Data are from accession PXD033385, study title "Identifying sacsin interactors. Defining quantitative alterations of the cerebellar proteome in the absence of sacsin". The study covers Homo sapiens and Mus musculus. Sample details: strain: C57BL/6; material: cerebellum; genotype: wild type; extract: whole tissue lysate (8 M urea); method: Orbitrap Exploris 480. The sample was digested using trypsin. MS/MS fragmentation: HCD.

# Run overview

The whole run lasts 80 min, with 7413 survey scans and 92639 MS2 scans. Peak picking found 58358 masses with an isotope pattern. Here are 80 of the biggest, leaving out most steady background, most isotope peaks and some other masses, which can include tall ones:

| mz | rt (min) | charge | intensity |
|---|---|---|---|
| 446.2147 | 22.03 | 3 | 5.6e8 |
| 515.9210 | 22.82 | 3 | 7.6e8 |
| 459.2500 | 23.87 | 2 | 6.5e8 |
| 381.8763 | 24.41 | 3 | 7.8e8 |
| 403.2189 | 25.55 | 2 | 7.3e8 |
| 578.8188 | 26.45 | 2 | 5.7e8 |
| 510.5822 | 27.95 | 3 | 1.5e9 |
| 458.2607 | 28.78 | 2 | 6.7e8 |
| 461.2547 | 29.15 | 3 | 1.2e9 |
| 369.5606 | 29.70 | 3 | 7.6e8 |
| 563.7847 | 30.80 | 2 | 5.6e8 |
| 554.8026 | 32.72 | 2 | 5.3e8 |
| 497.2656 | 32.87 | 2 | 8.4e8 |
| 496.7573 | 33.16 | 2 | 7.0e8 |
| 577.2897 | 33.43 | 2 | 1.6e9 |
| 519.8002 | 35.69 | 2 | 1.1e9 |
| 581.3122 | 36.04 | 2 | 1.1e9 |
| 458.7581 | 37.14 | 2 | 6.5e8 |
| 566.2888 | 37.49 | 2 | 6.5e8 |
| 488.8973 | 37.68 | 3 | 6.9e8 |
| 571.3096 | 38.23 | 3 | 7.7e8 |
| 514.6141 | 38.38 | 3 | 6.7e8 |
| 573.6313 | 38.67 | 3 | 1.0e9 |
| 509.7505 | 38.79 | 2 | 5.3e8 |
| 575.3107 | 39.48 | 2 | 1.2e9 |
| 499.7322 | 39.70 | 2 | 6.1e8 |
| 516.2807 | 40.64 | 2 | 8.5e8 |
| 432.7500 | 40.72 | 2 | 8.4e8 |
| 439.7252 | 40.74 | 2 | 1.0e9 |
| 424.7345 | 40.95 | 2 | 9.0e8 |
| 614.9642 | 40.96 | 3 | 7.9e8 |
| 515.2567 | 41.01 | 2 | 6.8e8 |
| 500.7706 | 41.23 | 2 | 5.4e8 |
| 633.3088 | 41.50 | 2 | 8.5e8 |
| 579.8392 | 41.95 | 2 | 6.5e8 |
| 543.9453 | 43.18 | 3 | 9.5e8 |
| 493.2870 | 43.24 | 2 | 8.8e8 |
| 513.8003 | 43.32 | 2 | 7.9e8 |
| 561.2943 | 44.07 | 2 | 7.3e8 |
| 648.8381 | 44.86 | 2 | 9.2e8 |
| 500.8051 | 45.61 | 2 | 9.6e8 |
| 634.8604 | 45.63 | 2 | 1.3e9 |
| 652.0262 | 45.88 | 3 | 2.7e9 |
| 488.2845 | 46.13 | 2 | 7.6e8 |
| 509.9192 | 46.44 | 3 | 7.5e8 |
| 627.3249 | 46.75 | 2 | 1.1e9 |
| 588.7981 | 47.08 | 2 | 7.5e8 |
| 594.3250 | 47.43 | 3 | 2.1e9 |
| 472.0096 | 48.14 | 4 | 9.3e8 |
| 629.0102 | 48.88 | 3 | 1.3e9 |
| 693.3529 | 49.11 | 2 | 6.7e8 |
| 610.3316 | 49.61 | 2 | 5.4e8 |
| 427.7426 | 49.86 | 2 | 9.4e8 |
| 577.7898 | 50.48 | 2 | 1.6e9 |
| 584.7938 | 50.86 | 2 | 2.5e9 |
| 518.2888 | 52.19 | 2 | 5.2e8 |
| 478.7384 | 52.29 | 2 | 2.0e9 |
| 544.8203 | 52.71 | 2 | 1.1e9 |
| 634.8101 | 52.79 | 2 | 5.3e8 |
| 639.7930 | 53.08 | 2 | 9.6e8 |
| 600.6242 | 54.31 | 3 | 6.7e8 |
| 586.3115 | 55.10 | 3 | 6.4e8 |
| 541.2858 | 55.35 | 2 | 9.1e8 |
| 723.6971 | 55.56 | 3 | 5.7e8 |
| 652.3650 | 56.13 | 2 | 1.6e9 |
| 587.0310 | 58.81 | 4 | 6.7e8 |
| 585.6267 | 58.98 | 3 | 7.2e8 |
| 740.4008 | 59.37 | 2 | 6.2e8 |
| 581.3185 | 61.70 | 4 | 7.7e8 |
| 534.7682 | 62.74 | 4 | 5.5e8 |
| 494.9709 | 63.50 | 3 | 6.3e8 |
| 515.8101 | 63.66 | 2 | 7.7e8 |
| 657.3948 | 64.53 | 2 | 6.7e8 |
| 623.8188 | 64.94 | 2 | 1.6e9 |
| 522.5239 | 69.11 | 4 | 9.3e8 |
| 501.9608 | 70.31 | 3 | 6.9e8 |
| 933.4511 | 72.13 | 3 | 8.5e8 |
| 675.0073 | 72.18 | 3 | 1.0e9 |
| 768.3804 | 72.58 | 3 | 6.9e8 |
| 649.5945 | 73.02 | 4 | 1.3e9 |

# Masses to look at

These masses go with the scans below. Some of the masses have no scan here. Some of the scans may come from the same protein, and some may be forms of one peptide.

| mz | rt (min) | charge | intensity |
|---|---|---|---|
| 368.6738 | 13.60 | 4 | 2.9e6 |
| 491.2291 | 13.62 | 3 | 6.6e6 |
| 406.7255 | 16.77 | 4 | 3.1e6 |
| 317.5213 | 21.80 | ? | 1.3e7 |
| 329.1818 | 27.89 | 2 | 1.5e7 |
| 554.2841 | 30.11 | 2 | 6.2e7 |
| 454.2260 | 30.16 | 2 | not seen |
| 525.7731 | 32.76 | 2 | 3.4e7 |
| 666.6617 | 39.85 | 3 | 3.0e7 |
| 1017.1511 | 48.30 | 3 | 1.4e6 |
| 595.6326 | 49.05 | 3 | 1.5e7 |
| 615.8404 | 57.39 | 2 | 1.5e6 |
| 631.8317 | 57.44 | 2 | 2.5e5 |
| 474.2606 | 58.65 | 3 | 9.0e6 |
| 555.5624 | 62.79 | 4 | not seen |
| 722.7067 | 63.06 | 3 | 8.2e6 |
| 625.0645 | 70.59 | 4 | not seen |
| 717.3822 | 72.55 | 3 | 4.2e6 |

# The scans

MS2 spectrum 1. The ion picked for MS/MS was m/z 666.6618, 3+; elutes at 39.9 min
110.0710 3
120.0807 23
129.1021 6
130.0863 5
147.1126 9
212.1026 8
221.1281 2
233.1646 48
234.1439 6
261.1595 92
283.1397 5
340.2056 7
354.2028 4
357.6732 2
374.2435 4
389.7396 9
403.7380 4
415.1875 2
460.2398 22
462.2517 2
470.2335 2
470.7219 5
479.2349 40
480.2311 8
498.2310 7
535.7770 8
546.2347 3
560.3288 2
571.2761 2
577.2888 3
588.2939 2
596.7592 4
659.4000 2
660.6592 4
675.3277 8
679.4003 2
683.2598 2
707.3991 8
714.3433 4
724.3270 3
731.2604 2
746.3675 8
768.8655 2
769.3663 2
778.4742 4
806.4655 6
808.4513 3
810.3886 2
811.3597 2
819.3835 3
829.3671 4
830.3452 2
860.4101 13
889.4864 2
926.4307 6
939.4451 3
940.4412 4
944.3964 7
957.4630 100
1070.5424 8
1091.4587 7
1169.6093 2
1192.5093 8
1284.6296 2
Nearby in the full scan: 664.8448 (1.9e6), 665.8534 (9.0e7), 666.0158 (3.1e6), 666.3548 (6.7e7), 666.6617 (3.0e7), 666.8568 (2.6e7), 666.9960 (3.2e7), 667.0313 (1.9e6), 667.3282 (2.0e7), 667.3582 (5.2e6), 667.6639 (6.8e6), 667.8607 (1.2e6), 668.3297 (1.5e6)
Explained peaks: no ion series assigned
Proposed sequence: no confident match

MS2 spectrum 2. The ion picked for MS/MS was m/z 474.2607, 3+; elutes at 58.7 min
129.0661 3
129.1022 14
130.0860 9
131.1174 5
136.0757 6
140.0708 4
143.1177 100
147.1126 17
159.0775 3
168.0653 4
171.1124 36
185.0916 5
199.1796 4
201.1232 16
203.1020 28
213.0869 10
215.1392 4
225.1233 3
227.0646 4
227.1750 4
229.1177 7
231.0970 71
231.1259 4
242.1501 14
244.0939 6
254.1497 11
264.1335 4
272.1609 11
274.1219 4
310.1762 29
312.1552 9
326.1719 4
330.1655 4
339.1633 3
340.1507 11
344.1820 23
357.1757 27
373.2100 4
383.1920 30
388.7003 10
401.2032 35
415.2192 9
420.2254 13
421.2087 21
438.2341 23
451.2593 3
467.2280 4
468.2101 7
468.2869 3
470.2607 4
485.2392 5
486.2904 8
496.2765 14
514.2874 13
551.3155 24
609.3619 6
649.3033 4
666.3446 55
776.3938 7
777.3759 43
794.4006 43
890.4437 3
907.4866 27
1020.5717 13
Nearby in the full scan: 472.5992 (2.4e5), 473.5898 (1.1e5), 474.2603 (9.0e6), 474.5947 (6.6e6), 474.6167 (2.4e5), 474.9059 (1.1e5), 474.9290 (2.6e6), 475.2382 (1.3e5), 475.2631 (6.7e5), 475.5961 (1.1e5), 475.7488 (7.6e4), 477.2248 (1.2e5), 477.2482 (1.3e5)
Explained peaks: 147.1126 is y1+ +K | 310.1762 is y2+ +Y | 438.2341 is y3+ +Q | 551.3155 is y4+ +I | 666.3446 is y5+ +D | 794.4006 is y6+ +Q | 907.4866 is y7+ +L | 1020.5717 is y8+ +I | 171.1124 is b2+ +AV | 272.1609 is b3+ +T | 401.2032 is b4+ +E | 514.2874 is b5+ +I | 129.1022 is y1-H2O+ | 130.0860 is y1-NH3+ | 420.2254 is y3-H2O+ | 421.2087 is y3-NH3+ | 776.3938 is y6-H2O+ | 777.3759 is y6-NH3+ | 388.7003 is y6-H2O++ | 254.1497 is b3-H2O+ | 383.1920 is b4-H2O+ | 496.2765 is b5-H2O+ | 609.3619 is b6-H2O+ | 143.1177 is a2+ | 373.2100 is a4+ | 486.2904 is a5+ | 199.1796 is IL-CO internal | 201.1232 is VT internal | 203.1020 is TE-CO internal | 213.0869 is TE-H2O internal | 227.1750 is IL internal | 229.1177 is DI internal | 231.0970 is TE internal | 242.1501 is LQ internal | 244.0939 is QD internal | 312.1552 is VTE-H2O internal | 326.1719 is TEI-H2O internal | 330.1655 is VTE internal | 344.1820 is TEI internal | 357.1757 is LQD internal | 470.2607 is ILQD internal | 136.0757 is Imm-Y
Proposed sequence: AVTEILQDIQYK
How sure: very strong
Alternative assignments: none

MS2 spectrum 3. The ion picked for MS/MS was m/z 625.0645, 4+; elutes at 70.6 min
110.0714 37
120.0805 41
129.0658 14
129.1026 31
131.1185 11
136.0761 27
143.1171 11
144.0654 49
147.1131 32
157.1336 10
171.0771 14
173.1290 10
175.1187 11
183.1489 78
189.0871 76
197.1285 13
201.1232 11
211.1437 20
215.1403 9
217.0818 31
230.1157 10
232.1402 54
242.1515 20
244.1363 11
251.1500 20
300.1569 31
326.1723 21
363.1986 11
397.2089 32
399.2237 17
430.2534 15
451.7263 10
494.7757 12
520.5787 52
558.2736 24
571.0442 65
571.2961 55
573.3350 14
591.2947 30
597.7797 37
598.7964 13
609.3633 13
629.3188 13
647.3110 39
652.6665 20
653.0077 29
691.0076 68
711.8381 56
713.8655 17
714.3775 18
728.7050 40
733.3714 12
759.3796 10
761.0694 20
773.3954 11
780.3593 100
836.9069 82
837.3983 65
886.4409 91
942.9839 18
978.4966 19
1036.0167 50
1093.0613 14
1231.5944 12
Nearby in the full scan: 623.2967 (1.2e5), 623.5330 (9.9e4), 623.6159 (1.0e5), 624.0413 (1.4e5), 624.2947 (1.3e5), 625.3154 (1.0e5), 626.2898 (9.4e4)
Explained peaks: 175.1187 is y1+ +R | 232.1402 is y2+ +G | 773.3954 is y8+ | 451.7263 is y9++ +E | 597.7797 is y11++ +YE | 647.3110 is y12++ +V | 711.8381 is y13++ +E | 780.3593 is y14++ +H | 520.5787 is y14+++ | 836.9069 is y15++ +I | 558.2736 is y15+++ | 886.4409 is y16++ +V | 591.2947 is y16+++ | 942.9839 is y17++ +I | 978.4966 is y18++ +A | 652.6665 is y18+++ | 1036.0167 is y19++ +D | 691.0076 is y19+++ | 728.7050 is y20+++ +L | 571.0442 is y21++++ +P | 217.0818 is b2+ +DT | 189.0871 is a2+ | 129.0658 is GA internal | 183.1489 is PL-CO internal | 211.1437 is PL internal | 251.1500 is IH internal | 300.1569 is LDA internal | 326.1723 is PLD internal | 397.2089 is PLDA internal | 399.2237 is DAIV internal | 609.3633 is PLDAIV internal | 110.0714 is Imm-H | 136.0761 is Imm-Y | 571.2961 is y21++++ isotope
Proposed sequence: DTPLDAIVIHEVYEEGAAARDGR
How sure: very strong
Alternative assignments: none

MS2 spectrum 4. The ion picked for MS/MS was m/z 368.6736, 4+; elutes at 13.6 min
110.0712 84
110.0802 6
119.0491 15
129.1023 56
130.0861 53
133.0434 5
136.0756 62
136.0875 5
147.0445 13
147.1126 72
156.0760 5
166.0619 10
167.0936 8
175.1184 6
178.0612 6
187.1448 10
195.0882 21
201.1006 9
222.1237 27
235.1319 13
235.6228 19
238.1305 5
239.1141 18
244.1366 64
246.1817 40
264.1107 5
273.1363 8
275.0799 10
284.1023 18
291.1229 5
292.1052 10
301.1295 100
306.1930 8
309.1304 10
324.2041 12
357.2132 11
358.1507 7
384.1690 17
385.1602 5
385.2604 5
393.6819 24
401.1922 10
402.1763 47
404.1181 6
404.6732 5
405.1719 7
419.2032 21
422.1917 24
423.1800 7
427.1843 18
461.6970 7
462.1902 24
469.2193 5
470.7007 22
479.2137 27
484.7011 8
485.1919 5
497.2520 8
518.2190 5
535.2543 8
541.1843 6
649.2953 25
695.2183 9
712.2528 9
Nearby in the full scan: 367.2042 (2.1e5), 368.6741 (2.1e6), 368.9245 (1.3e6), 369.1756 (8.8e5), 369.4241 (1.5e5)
Explained peaks: 147.1126 is y1+ +K | 246.1817 is y2+ +V | 535.2543 is y4+ +C[Carbamidomethyl]E | 649.2953 is y5+ +N | 393.6819 is y6++ +H | 422.1917 is y7++ +G | 479.2137 is y8++ +N | 301.1295 is b2+ +YH | 402.1763 is b3+ +T | 469.2193 is b8++ | 129.1023 is y1-H2O+ | 130.0861 is y1-NH3+ | 357.2132 is y3-H2O+ | 470.7007 is y8-NH3++ | 384.1690 is b3-H2O+ | 497.2520 is b4-H2O+ | 273.1363 is a2+ | 167.0936 is GH-CO internal | 195.0882 is GH internal | 239.1141 is HT internal | 275.0799 is NC[Carbamidomethyl] internal | 309.1304 is NGH internal | 541.1843 is HNC[Carbamidomethyl]E internal | 110.0712 is Imm-H | 133.0434 is Imm-C(cam) | 136.0756 is Imm-Y
Proposed sequence: YHTINGHNC[Carbamidomethyl]EVK
How sure: very strong
Alternative assignments: none

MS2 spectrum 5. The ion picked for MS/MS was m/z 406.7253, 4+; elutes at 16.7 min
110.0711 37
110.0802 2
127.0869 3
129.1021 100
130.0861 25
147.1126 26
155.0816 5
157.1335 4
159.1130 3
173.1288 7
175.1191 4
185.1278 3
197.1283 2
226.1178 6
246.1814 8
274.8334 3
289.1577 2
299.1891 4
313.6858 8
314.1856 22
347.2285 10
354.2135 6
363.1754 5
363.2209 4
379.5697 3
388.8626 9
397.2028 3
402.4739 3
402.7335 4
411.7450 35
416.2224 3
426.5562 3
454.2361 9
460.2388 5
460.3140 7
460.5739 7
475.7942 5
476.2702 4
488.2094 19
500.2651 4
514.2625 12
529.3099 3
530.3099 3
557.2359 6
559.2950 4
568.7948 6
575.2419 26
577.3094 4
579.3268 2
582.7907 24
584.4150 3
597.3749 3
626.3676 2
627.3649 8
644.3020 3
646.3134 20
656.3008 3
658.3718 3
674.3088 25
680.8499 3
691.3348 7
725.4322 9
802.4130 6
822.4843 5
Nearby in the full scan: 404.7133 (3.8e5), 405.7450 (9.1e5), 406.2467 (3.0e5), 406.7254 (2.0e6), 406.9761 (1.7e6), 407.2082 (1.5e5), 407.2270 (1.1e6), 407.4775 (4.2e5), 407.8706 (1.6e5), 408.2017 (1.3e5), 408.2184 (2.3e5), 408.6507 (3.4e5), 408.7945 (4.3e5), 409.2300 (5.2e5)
Explained peaks: 147.1126 is y1+ +K | 246.1814 is y2+ +V | 347.2285 is y3+ +T | 460.3140 is y4+ +L | 597.3749 is y5+ +H | 299.1891 is y5++ | 725.4322 is y7+ +GA | 363.2209 is y7++ | 822.4843 is y8+ +P | 411.7450 is y8++ | 274.8334 is y8+++ | 475.7942 is y9++ +K | 379.5697 is y11+++ +SV | 488.2094 is b4+ | 575.2419 is b5+ +S | 674.3088 is b6+ +V | 802.4130 is b7+ +K | 514.2625 is b10++ +PGA | 582.7907 is b11++ +H | 388.8626 is b11+++ | 426.5562 is b12+++ +L | 460.2388 is b13+++ +T | 129.1021 is y1-H2O+ | 130.0861 is y1-NH3+ | 354.2135 is y7-H2O++ | 557.2359 is b5-H2O+ | 656.3008 is b6-H2O+ | 680.8499 is b13-H2O++ | 646.3134 is a6+ | 402.4739 is p-NH3++++ | 127.0869 is PG-CO internal | 155.0816 is PG internal | 226.1178 is PGA internal | 363.1754 is PGAH internal | 577.3094 is PGAHLT internal | 110.0711 is Imm-H | 460.5739 is b13+++ isotope
Proposed sequence: SREDSVKPGAHLTVK
How sure: very strong
Alternative assignments: none

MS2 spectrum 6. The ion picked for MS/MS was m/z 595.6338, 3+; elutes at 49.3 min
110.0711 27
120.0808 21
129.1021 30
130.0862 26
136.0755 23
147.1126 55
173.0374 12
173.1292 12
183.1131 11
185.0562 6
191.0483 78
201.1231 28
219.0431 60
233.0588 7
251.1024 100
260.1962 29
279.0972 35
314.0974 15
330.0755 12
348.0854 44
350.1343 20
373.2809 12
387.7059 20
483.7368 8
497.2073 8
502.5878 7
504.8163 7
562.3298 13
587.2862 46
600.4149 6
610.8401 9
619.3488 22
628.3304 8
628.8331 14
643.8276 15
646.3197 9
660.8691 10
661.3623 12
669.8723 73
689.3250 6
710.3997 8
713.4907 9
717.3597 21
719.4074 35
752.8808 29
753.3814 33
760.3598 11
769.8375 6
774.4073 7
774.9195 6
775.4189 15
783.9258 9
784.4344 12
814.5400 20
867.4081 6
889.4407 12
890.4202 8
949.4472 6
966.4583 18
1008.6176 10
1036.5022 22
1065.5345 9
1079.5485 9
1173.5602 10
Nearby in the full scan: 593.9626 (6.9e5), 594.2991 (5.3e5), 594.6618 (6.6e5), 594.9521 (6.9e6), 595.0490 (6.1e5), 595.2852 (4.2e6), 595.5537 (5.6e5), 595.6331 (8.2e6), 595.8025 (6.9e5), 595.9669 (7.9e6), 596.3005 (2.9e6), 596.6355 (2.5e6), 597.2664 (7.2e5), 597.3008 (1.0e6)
Explained peaks: 147.1126 is y1+ +K | 260.1962 is y2+ +L | 373.2809 is y3+ +I | 713.4907 is y6+ +IQV | 814.5400 is y7+ +T | 1008.6176 is y9+ +GH | 504.8163 is y9++ | 562.3298 is y10++ +D | 619.3488 is y11++ +N | 669.8723 is y12++ +T | 719.4074 is y13++ +V | 783.9258 is y14++ +E | 219.0431 is b2+ +DC | 348.0854 is b3+ +E | 129.1021 is y1-H2O+ | 130.0862 is y1-NH3+ | 610.8401 is y11-NH3++ | 660.8691 is y12-H2O++ | 661.3623 is y12-NH3++ | 710.3997 is y13-H2O++ | 774.9195 is y14-H2O++ | 775.4189 is y14-NH3++ | 330.0755 is b3-H2O+ | 191.0483 is a2+ | 173.1292 is VT-CO internal | 183.1131 is VT-H2O internal | 201.1231 is VT internal | 233.0588 is CE internal | 110.0711 is Imm-H | 784.4344 is y14++ isotope
Proposed sequence: DCEVTNDGHTIQVILK
How sure: very strong
Alternative assignments: none

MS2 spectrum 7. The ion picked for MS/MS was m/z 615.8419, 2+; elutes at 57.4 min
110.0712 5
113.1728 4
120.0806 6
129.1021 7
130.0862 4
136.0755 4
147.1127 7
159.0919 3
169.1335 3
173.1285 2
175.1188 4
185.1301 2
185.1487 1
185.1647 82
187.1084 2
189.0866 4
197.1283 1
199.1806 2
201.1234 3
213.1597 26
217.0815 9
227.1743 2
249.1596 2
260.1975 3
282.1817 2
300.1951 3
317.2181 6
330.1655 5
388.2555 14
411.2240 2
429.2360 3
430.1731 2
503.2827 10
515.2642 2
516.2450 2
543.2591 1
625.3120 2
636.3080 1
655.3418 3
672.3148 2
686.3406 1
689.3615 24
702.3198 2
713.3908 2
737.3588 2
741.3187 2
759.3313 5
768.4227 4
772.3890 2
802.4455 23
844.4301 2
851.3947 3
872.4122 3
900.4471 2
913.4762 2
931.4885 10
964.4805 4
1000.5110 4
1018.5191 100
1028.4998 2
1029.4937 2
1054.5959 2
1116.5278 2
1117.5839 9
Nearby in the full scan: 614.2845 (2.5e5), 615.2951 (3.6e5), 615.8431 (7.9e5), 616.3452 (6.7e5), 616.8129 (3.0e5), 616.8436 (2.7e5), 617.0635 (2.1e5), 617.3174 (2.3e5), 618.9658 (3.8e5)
Explained peaks: 147.1127 is y1+ +K | 260.1975 is y2+ +I | 317.2181 is y3+ +G | 388.2555 is y4+ +A | 503.2827 is y5+ +D | 689.3615 is y6+ +W | 802.4455 is y7+ +L | 931.4885 is y8+ +E | 1018.5191 is y9+ +S | 1117.5839 is y10+ +V | 213.1597 is b2+ +LV | 300.1951 is b3+ +S | 429.2360 is b4+ +E | 129.1021 is y1-H2O+ | 130.0862 is y1-NH3+ | 913.4762 is y8-H2O+ | 1000.5110 is y9-H2O+ | 282.1817 is b3-H2O+ | 411.2240 is b4-H2O+ | 185.1647 is a2+ | 187.1084 is VS internal | 189.0866 is SE-CO internal | 217.0815 is SE internal | 330.1655 is SEL internal | 430.1731 is WDAG internal | 516.2450 is SELW internal | 159.0919 is Imm-W
Proposed sequence: LVSELWDAGIK
How sure: very strong
Alternative assignments: none

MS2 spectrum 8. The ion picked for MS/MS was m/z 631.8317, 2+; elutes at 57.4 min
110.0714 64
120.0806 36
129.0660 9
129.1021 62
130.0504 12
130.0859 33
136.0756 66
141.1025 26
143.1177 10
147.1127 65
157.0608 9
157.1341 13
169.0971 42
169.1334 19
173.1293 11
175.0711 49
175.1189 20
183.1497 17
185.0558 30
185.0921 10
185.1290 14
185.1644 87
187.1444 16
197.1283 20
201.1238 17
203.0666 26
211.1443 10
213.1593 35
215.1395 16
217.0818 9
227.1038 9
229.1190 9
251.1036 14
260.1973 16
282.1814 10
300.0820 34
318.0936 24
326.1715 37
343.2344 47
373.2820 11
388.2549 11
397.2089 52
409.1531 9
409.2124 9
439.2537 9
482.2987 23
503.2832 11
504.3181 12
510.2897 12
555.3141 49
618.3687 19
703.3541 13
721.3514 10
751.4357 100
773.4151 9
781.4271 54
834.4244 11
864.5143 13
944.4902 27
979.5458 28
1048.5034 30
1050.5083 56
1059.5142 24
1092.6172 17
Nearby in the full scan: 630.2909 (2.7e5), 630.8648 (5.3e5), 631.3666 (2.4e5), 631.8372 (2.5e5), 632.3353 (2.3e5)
Relative to scan 7, this peptide measures about 31.98 Da heavier. Shared peaks include scan 7's b2+, y1+, y2+, y4+ and y5+. Moved by the same mass: that scan's y6+ to 721.3514, y9+ to 1050.5083.
Explained peaks: 147.1127 is y1+ +K | 260.1973 is y2+ +I | 388.2549 is y4+ +AG | 503.2832 is y5+ +D | 721.3514 is y6+ +W[Dioxidation] | 1050.5083 is y9+ +SEL | 213.1593 is b2+ +LV | 129.1021 is y1-H2O+ | 130.0859 is y1-NH3+ | 409.2124 is y7-NH3++ | 282.1814 is b3-H2O+ | 185.1644 is a2+
Proposed sequence: LVSELW[Dioxidation]DAGIK
How sure: strong
Alternative assignments: none

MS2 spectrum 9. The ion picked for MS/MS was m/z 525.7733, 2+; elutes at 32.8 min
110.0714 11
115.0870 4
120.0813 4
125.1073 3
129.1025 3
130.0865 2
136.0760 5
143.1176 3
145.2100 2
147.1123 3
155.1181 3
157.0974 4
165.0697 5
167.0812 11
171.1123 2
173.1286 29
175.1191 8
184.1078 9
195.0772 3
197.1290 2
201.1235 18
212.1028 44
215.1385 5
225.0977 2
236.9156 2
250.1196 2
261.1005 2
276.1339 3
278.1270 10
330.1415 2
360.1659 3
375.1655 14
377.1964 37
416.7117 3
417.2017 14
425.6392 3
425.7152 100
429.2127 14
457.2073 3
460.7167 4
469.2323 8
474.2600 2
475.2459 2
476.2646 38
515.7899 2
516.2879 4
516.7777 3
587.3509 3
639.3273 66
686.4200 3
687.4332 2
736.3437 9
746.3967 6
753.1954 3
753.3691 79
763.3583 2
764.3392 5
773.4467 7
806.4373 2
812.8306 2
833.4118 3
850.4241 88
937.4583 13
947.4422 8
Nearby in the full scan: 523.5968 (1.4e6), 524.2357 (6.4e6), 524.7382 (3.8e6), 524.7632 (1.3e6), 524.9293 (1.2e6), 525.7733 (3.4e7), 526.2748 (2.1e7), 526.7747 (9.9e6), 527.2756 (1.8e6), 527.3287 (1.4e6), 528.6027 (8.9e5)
Explained peaks: 175.1191 is y1+ +R | 278.1270 is y2+ +C | 377.1964 is y3+ +V | 476.2646 is y4+ +V | 639.3273 is y5+ +Y | 753.3691 is y6+ +N | 850.4241 is y7+ +P | 425.7152 is y7++ | 937.4583 is y8+ +S | 469.2323 is y8++ | 201.1235 is b2+ +LS | 261.1005 is y2-NH3+ | 360.1659 is y3-NH3+ | 736.3437 is y6-NH3+ | 417.2017 is y7-NH3++ | 460.7167 is y8-NH3++ | 173.1286 is a2+ | 184.1078 is PN-CO internal | 212.1028 is PN internal | 375.1655 is PNY internal | 136.0760 is Imm-Y
Proposed sequence: LSPNYVVCR
How sure: very strong
Alternative assignments: none

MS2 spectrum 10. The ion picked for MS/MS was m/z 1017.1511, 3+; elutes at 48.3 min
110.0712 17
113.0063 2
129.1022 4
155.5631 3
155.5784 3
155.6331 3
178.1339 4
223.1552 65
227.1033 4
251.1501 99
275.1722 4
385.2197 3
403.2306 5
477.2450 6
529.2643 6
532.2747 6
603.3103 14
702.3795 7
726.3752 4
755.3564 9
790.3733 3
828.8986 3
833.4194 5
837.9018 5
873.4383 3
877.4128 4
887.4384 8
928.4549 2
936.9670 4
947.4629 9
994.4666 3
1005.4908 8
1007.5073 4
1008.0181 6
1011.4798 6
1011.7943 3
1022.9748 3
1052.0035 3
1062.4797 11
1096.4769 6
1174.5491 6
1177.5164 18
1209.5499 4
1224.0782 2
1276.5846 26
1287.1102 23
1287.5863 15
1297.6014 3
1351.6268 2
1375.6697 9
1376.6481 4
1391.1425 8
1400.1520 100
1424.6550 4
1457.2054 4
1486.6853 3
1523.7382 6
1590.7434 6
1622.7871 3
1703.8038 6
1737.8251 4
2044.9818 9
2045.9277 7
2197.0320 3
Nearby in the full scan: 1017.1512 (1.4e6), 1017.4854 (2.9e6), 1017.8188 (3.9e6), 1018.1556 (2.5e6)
Explained peaks: 275.1722 is y2+ +QK | 403.2306 is y3+ +Q | 532.2747 is y4+ +E | 603.3103 is y5+ +A | 702.3795 is y6+ +V | 833.4194 is y7+ +M | 947.4629 is y8+ +N | 1062.4797 is y9+ +D | 1177.5164 is y10+ +D | 1276.5846 is y11+ +V | 1375.6697 is y12+ +V | 1590.7434 is y14+ +SQ | 1022.9748 is y18++ | 1287.1102 is y23++ | 1351.6268 is y24++ +E | 1400.1520 is y25++ +P | 251.1501 is b2+ +HL | 477.2450 is b4+ +PE | 790.3733 is b7+ +PES | 877.4128 is b8+ +S | 1005.4908 is b9+ +K | 837.9018 is b15++ | 887.4384 is b16++ +V | 936.9670 is b17++ +V | 1052.0035 is b19++ +DD | 1174.5491 is b21++ +NM | 1224.0782 is b22++ +V | 129.1022 is y1-H2O+ | 385.2197 is y3-H2O+ | 1486.6853 is y13-NH3+ | 1391.1425 is y25-H2O++ | 828.8986 is b15-H2O++ | 928.4549 is b17-NH3++ | 223.1552 is a2+ | 1011.4798 is p-NH3+++ | 227.1033 is PE internal | 529.2643 is PESSK internal | 110.0712 is Imm-H
Proposed sequence: HLPEPESSKPEDLSQVVDDNMVAEQQK
How sure: very strong
Alternative assignments: none

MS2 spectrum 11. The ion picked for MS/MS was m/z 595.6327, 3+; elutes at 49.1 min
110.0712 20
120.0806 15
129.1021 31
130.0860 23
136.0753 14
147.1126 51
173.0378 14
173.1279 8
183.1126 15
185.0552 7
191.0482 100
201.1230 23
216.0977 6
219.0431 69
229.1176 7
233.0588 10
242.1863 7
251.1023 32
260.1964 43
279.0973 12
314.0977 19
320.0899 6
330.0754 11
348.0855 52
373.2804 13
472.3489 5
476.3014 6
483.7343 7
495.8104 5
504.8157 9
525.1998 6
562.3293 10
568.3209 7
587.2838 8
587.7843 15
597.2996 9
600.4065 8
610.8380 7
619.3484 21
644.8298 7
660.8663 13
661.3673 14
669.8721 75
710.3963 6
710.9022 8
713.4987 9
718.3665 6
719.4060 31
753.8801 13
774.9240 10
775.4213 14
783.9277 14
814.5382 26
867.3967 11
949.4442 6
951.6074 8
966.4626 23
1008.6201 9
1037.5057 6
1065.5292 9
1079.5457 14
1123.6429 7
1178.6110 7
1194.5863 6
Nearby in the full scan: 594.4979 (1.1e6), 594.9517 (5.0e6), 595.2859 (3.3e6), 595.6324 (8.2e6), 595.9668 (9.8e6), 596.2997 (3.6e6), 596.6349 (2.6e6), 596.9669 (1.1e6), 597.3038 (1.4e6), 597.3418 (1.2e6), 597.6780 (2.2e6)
Same precursor as scan 6 and at about the same time. Shared peaks include scan 6's y7+, y9+, y9++, y10++, y11++, y12++, y13++ and y14++.
Explained peaks: 147.1126 is y1+ +K | 260.1964 is y2+ +L | 373.2804 is y3+ +I | 472.3489 is y4+ +V | 600.4065 is y5+ +Q | 814.5382 is y7+ +TI | 476.3014 is y8++ +H | 1008.6201 is y9+ +G | 504.8157 is y9++ | 1123.6429 is y10+ +D | 562.3293 is y10++ | 619.3484 is y11++ +N | 669.8721 is y12++ +T | 719.4060 is y13++ +V | 783.9277 is y14++ +E | 219.0431 is b2+ +DC | 348.0855 is b3+ +E | 129.1021 is y1-H2O+ | 130.0860 is y1-NH3+ | 242.1863 is y2-H2O+ | 495.8104 is y9-H2O++ | 610.8380 is y11-NH3++ | 660.8663 is y12-H2O++ | 710.3963 is y13-H2O++ | 774.9240 is y14-H2O++ | 775.4213 is y14-NH3++ | 330.0754 is b3-H2O+ | 191.0482 is a2+ | 320.0899 is a3+ | 173.1279 is VT-CO internal | 183.1126 is VT-H2O internal | 201.1230 is VT internal | 216.0977 is TN internal | 229.1176 is EV internal | 233.0588 is CE internal | 110.0712 is Imm-H | 661.3673 is y12-H2O++ isotope | 710.9022 is y13-H2O++ isotope
Proposed sequence: DCEVTNDGHTIQVILK
How sure: very strong
Alternative assignments: none

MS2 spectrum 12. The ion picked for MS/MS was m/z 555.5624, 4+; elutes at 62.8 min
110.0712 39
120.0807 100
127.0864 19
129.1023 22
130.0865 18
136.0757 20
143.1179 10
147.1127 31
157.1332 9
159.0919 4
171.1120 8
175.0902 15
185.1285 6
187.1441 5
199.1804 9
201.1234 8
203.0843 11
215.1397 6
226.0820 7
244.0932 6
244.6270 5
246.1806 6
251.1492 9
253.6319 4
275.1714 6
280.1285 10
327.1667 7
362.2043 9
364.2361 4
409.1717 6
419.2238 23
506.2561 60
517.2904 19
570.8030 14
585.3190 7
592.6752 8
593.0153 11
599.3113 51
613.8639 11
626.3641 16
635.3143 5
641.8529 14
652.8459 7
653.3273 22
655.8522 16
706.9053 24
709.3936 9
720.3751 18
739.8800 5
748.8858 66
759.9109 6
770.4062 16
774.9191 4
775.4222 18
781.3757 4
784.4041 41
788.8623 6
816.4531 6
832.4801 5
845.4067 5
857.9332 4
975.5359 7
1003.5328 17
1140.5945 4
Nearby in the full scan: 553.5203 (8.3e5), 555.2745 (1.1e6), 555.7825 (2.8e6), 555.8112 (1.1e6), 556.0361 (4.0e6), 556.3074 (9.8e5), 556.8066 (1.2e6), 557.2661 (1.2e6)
Explained peaks: 147.1127 is y1+ +K | 246.1806 is y2+ +V | 613.8639 is y11++ | 706.9053 is y12++ +W | 517.2904 is y13+++ +H | 592.6752 is y15+++ +LL | 626.3641 is y16+++ +T | 244.0932 is b2+ +EN | 129.1023 is y1-H2O+ | 130.0865 is y1-NH3+ | 226.0820 is b2-H2O+ | 364.2361 is LLH internal | 110.0712 is Imm-H | 159.0919 is Imm-W | 593.0153 is y15+++ isotope
Proposed sequence: ENVTLLHWAAINNRIDLVK
How sure: strong
Alternative assignments: none

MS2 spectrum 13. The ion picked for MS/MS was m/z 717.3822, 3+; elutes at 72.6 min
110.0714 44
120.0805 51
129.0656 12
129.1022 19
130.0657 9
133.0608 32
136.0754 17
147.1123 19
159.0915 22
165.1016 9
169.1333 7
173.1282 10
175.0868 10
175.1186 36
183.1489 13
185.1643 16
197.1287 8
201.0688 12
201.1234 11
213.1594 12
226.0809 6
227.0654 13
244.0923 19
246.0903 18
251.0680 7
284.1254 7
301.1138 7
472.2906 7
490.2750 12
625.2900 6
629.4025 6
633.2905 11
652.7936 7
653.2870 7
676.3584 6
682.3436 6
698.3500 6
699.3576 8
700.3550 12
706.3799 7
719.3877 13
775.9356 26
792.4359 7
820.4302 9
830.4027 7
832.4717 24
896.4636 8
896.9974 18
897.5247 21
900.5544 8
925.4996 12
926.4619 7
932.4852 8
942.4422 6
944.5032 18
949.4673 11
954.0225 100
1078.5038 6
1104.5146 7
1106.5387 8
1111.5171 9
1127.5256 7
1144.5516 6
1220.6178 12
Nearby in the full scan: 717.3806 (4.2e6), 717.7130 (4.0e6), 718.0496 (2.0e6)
Explained peaks: 175.1186 is y1+ +R | 490.2750 is y4+ +PFA | 719.3877 is y12++ | 775.9356 is y13++ +L | 832.4717 is y14++ +L | 896.9974 is y15++ +E | 925.4996 is y16++ +G | 954.0225 is y17++ +G | 244.0923 is b2+ +DQ | 301.1138 is b3+ +G | 226.0809 is b2-H2O+ | 227.0654 is b2-NH3+ | 120.0805 is Imm-F | 136.0754 is Imm-Y
Proposed sequence: DQGGELLSLRYDLTVPFAR
How sure: strong
Alternative assignments: none

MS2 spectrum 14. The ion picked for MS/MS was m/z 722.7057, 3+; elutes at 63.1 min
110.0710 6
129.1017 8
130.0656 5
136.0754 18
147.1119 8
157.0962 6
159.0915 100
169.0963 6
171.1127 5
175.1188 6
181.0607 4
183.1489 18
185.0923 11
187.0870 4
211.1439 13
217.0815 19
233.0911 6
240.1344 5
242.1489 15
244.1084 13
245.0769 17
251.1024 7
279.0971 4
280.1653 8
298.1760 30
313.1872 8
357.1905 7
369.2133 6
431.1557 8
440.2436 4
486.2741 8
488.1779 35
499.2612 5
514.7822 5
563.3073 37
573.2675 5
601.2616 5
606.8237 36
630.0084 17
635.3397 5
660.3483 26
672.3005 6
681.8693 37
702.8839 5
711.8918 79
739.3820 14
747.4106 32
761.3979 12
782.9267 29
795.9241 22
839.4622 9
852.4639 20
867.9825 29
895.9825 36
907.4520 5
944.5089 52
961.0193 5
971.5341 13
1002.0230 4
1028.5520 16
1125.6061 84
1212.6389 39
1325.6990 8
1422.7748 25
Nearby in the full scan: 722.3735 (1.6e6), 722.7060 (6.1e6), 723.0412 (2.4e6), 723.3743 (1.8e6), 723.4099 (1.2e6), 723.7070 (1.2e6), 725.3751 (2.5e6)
Explained peaks: 175.1188 is y1+ +R | 907.4520 is y7+ | 681.8693 is y11++ | 739.3820 is y12++ +D | 795.9241 is y13++ +L | 852.4639 is y14++ +L | 895.9825 is y15++ +S | 944.5089 is y16++ +P | 630.0084 is y16+++ | 1002.0230 is y17++ +D | 279.0971 is b2+ +YD | 251.1024 is a2+ | 136.0754 is Imm-Y
Proposed sequence: YDPSLLDVRLSPNYVVC[Carbamidomethyl]R
How sure: very strong
Alternative assignments: none
Likely also present: DEWGLAAPISPGPLTPMREK, 3+, precursor 722.37. Ions: 147.1119 is y1+ | 245.0769 is b2+ | 431.1557 is b3+ | 488.1779 is b4+ | 601.2616 is b5+ | 660.3483 is y5+ | 672.3005 is b6+ | 761.3979 is y6+ | 971.5341 is y8+ | 1028.5520 is y9+ | 1125.6061 is y10+ | 1212.6389 is y11+ | 1422.7748 is y13+

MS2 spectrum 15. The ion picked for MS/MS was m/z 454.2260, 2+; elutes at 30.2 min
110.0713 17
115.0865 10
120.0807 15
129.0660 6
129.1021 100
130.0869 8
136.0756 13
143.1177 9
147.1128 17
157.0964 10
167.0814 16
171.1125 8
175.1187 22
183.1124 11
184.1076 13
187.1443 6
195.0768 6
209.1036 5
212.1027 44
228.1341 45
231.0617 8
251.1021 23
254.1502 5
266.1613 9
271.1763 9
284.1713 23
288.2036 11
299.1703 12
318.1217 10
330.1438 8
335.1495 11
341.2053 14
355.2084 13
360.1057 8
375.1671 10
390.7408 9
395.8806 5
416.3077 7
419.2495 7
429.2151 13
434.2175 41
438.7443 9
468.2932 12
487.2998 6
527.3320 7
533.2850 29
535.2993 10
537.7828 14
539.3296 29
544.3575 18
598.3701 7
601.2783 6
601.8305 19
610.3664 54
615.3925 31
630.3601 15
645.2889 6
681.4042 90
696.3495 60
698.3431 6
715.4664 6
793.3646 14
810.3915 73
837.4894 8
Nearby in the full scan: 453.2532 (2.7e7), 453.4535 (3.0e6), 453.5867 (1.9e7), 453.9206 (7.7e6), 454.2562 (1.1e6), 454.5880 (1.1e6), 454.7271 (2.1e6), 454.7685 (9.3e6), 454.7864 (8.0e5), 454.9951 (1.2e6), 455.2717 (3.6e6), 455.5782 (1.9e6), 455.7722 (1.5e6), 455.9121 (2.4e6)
Explained peaks: 175.1187 is y1+ +R | 335.1495 is y2+ +C[Carbamidomethyl] | 434.2175 is y3+ +V | 533.2850 is y4+ +V | 696.3495 is y5+ +Y | 810.3915 is y6+ +N | 212.1027 is b2+ +PN | 375.1671 is b3+ +Y | 318.1217 is y2-NH3+ | 793.3646 is y6-NH3+ | 195.0768 is b2-NH3+ | 184.1076 is a2+ | 136.0756 is Imm-Y
Proposed sequence: PNYVVC[Carbamidomethyl]R
How sure: very strong
Alternative assignments: none

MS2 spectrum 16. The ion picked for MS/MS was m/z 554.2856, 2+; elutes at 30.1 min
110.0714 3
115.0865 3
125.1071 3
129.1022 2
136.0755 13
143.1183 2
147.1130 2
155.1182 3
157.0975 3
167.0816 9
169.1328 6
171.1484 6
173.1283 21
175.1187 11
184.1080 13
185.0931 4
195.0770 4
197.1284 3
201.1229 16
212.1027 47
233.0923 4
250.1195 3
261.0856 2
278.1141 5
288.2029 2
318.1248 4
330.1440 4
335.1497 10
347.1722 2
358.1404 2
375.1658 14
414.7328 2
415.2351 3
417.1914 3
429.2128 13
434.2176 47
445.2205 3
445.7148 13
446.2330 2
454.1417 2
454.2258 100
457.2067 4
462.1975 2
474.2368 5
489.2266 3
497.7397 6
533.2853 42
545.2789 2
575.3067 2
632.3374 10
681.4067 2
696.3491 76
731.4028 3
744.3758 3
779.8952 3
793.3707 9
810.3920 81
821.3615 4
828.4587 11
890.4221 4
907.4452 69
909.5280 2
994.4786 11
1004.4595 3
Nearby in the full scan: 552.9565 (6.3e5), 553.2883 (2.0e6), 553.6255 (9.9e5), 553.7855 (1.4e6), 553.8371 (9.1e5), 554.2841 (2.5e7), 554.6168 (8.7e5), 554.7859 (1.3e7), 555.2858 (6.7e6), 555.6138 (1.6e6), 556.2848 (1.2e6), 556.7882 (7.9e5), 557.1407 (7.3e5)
Compared with scan 9, the neutral mass is about 57.02 Da heavier. The peaks in common include scan 9's b2+ and y1+. Moved by the same mass: scan 9's y2+ to 335.1497, y3+ to 434.2176, y4+ to 533.2853, y5+ to 696.3491, y6+ to 810.3920.
Explained peaks: 175.1187 is y1+ +R | 335.1497 is y2+ +C[Carbamidomethyl] | 434.2176 is y3+ +V | 533.2853 is y4+ +V | 696.3491 is y5+ +Y | 810.3920 is y6+ +N | 907.4452 is y7+ +P | 454.2258 is y7++ | 994.4786 is y8+ +S | 497.7397 is y8++ | 201.1229 is b2+ +LS | 318.1248 is y2-NH3+ | 417.1914 is y3-NH3+ | 793.3707 is y6-NH3+ | 890.4221 is y7-NH3+ | 445.7148 is y7-NH3++ | 489.2266 is y8-NH3++ | 173.1283 is a2+ | 545.2789 is p-H2O++ | 157.0975 is SP-CO internal | 167.0816 is SP-H2O internal | 184.1080 is PN-CO internal | 185.0931 is SP internal | 212.1027 is PN internal | 250.1195 is NY-CO internal | 278.1141 is NY internal | 375.1658 is PNY internal | 462.1975 is SPNY internal | 474.2368 is PNYV internal | 136.0755 is Imm-Y
Proposed sequence: LSPNYVVC[Carbamidomethyl]R
How sure: very strong
Alternative assignments: none

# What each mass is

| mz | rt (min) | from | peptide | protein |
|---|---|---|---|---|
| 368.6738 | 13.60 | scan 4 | YHTINGHNC[Carbamidomethyl]EVK | Hnrnpa3 |
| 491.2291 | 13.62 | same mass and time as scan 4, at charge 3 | YHTINGHNC[Carbamidomethyl]EVK | Hnrnpa3 |
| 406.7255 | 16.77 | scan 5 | SREDSVKPGAHLTVK | Hnrnpa3 |
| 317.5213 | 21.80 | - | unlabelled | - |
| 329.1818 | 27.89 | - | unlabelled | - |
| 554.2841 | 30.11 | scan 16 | LSPNYVVC[Carbamidomethyl]R | Ca8 |
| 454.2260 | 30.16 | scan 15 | PNYVVC[Carbamidomethyl]R | Ca8 |
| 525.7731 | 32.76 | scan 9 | LSPNYVVCR | Ca8 |
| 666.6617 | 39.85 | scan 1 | unlabelled | - |
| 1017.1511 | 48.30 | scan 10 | HLPEPESSKPEDLSQVVDDNMVAEQQK | Patj |
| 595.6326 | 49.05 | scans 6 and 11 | DCEVTNDGHTIQVILK | Ca8 |
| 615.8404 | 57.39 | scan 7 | LVSELWDAGIK | Hars1 |
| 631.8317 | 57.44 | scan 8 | LVSELW[Dioxidation]DAGIK | Hars1 |
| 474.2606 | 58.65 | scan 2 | AVTEILQDIQYK | Ca8 |
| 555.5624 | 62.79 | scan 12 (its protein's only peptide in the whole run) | ENVTLLHWAAINNRIDLVK | Zdhhc17 (rests on one peptide) |
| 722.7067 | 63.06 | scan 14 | YDPSLLDVRLSPNYVVC[Carbamidomethyl]R | Ca8 |
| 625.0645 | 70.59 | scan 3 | DTPLDAIVIHEVYEEGAAARDGR | Patj |
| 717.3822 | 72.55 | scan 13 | DQGGELLSLRYDLTVPFAR | Hars1 (or a close relative) |

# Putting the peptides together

- Scans 2, 6, 9, 11, 14, 15 and 16: 5 peptides of Carbonic anhydrase-related protein (Ca8, P28651). These scans cover residues 62-95 and 182-193 of its 291 residues.
- Scans 3 and 10: 2 peptides of InaD-like protein (Patj, Q63ZW7). These scans cover residues 1370-1396 and 1491-1513 of its 1834 residues.
- Scans 4 and 5: 2 peptides of Heterogeneous nuclear ribonucleoprotein A3 (Hnrnpa3, Q8BG05). These scans cover residues 112-126 and 188-199 of its 379 residues.
- Scans 7, 8 and 13: 2 peptides of Histidine--tRNA ligase, cytoplasmic (Hars1, Q61035). These scans cover residues 119-137 and 427-437 of its 509 residues. 1 of the peptides could also come from a close relative.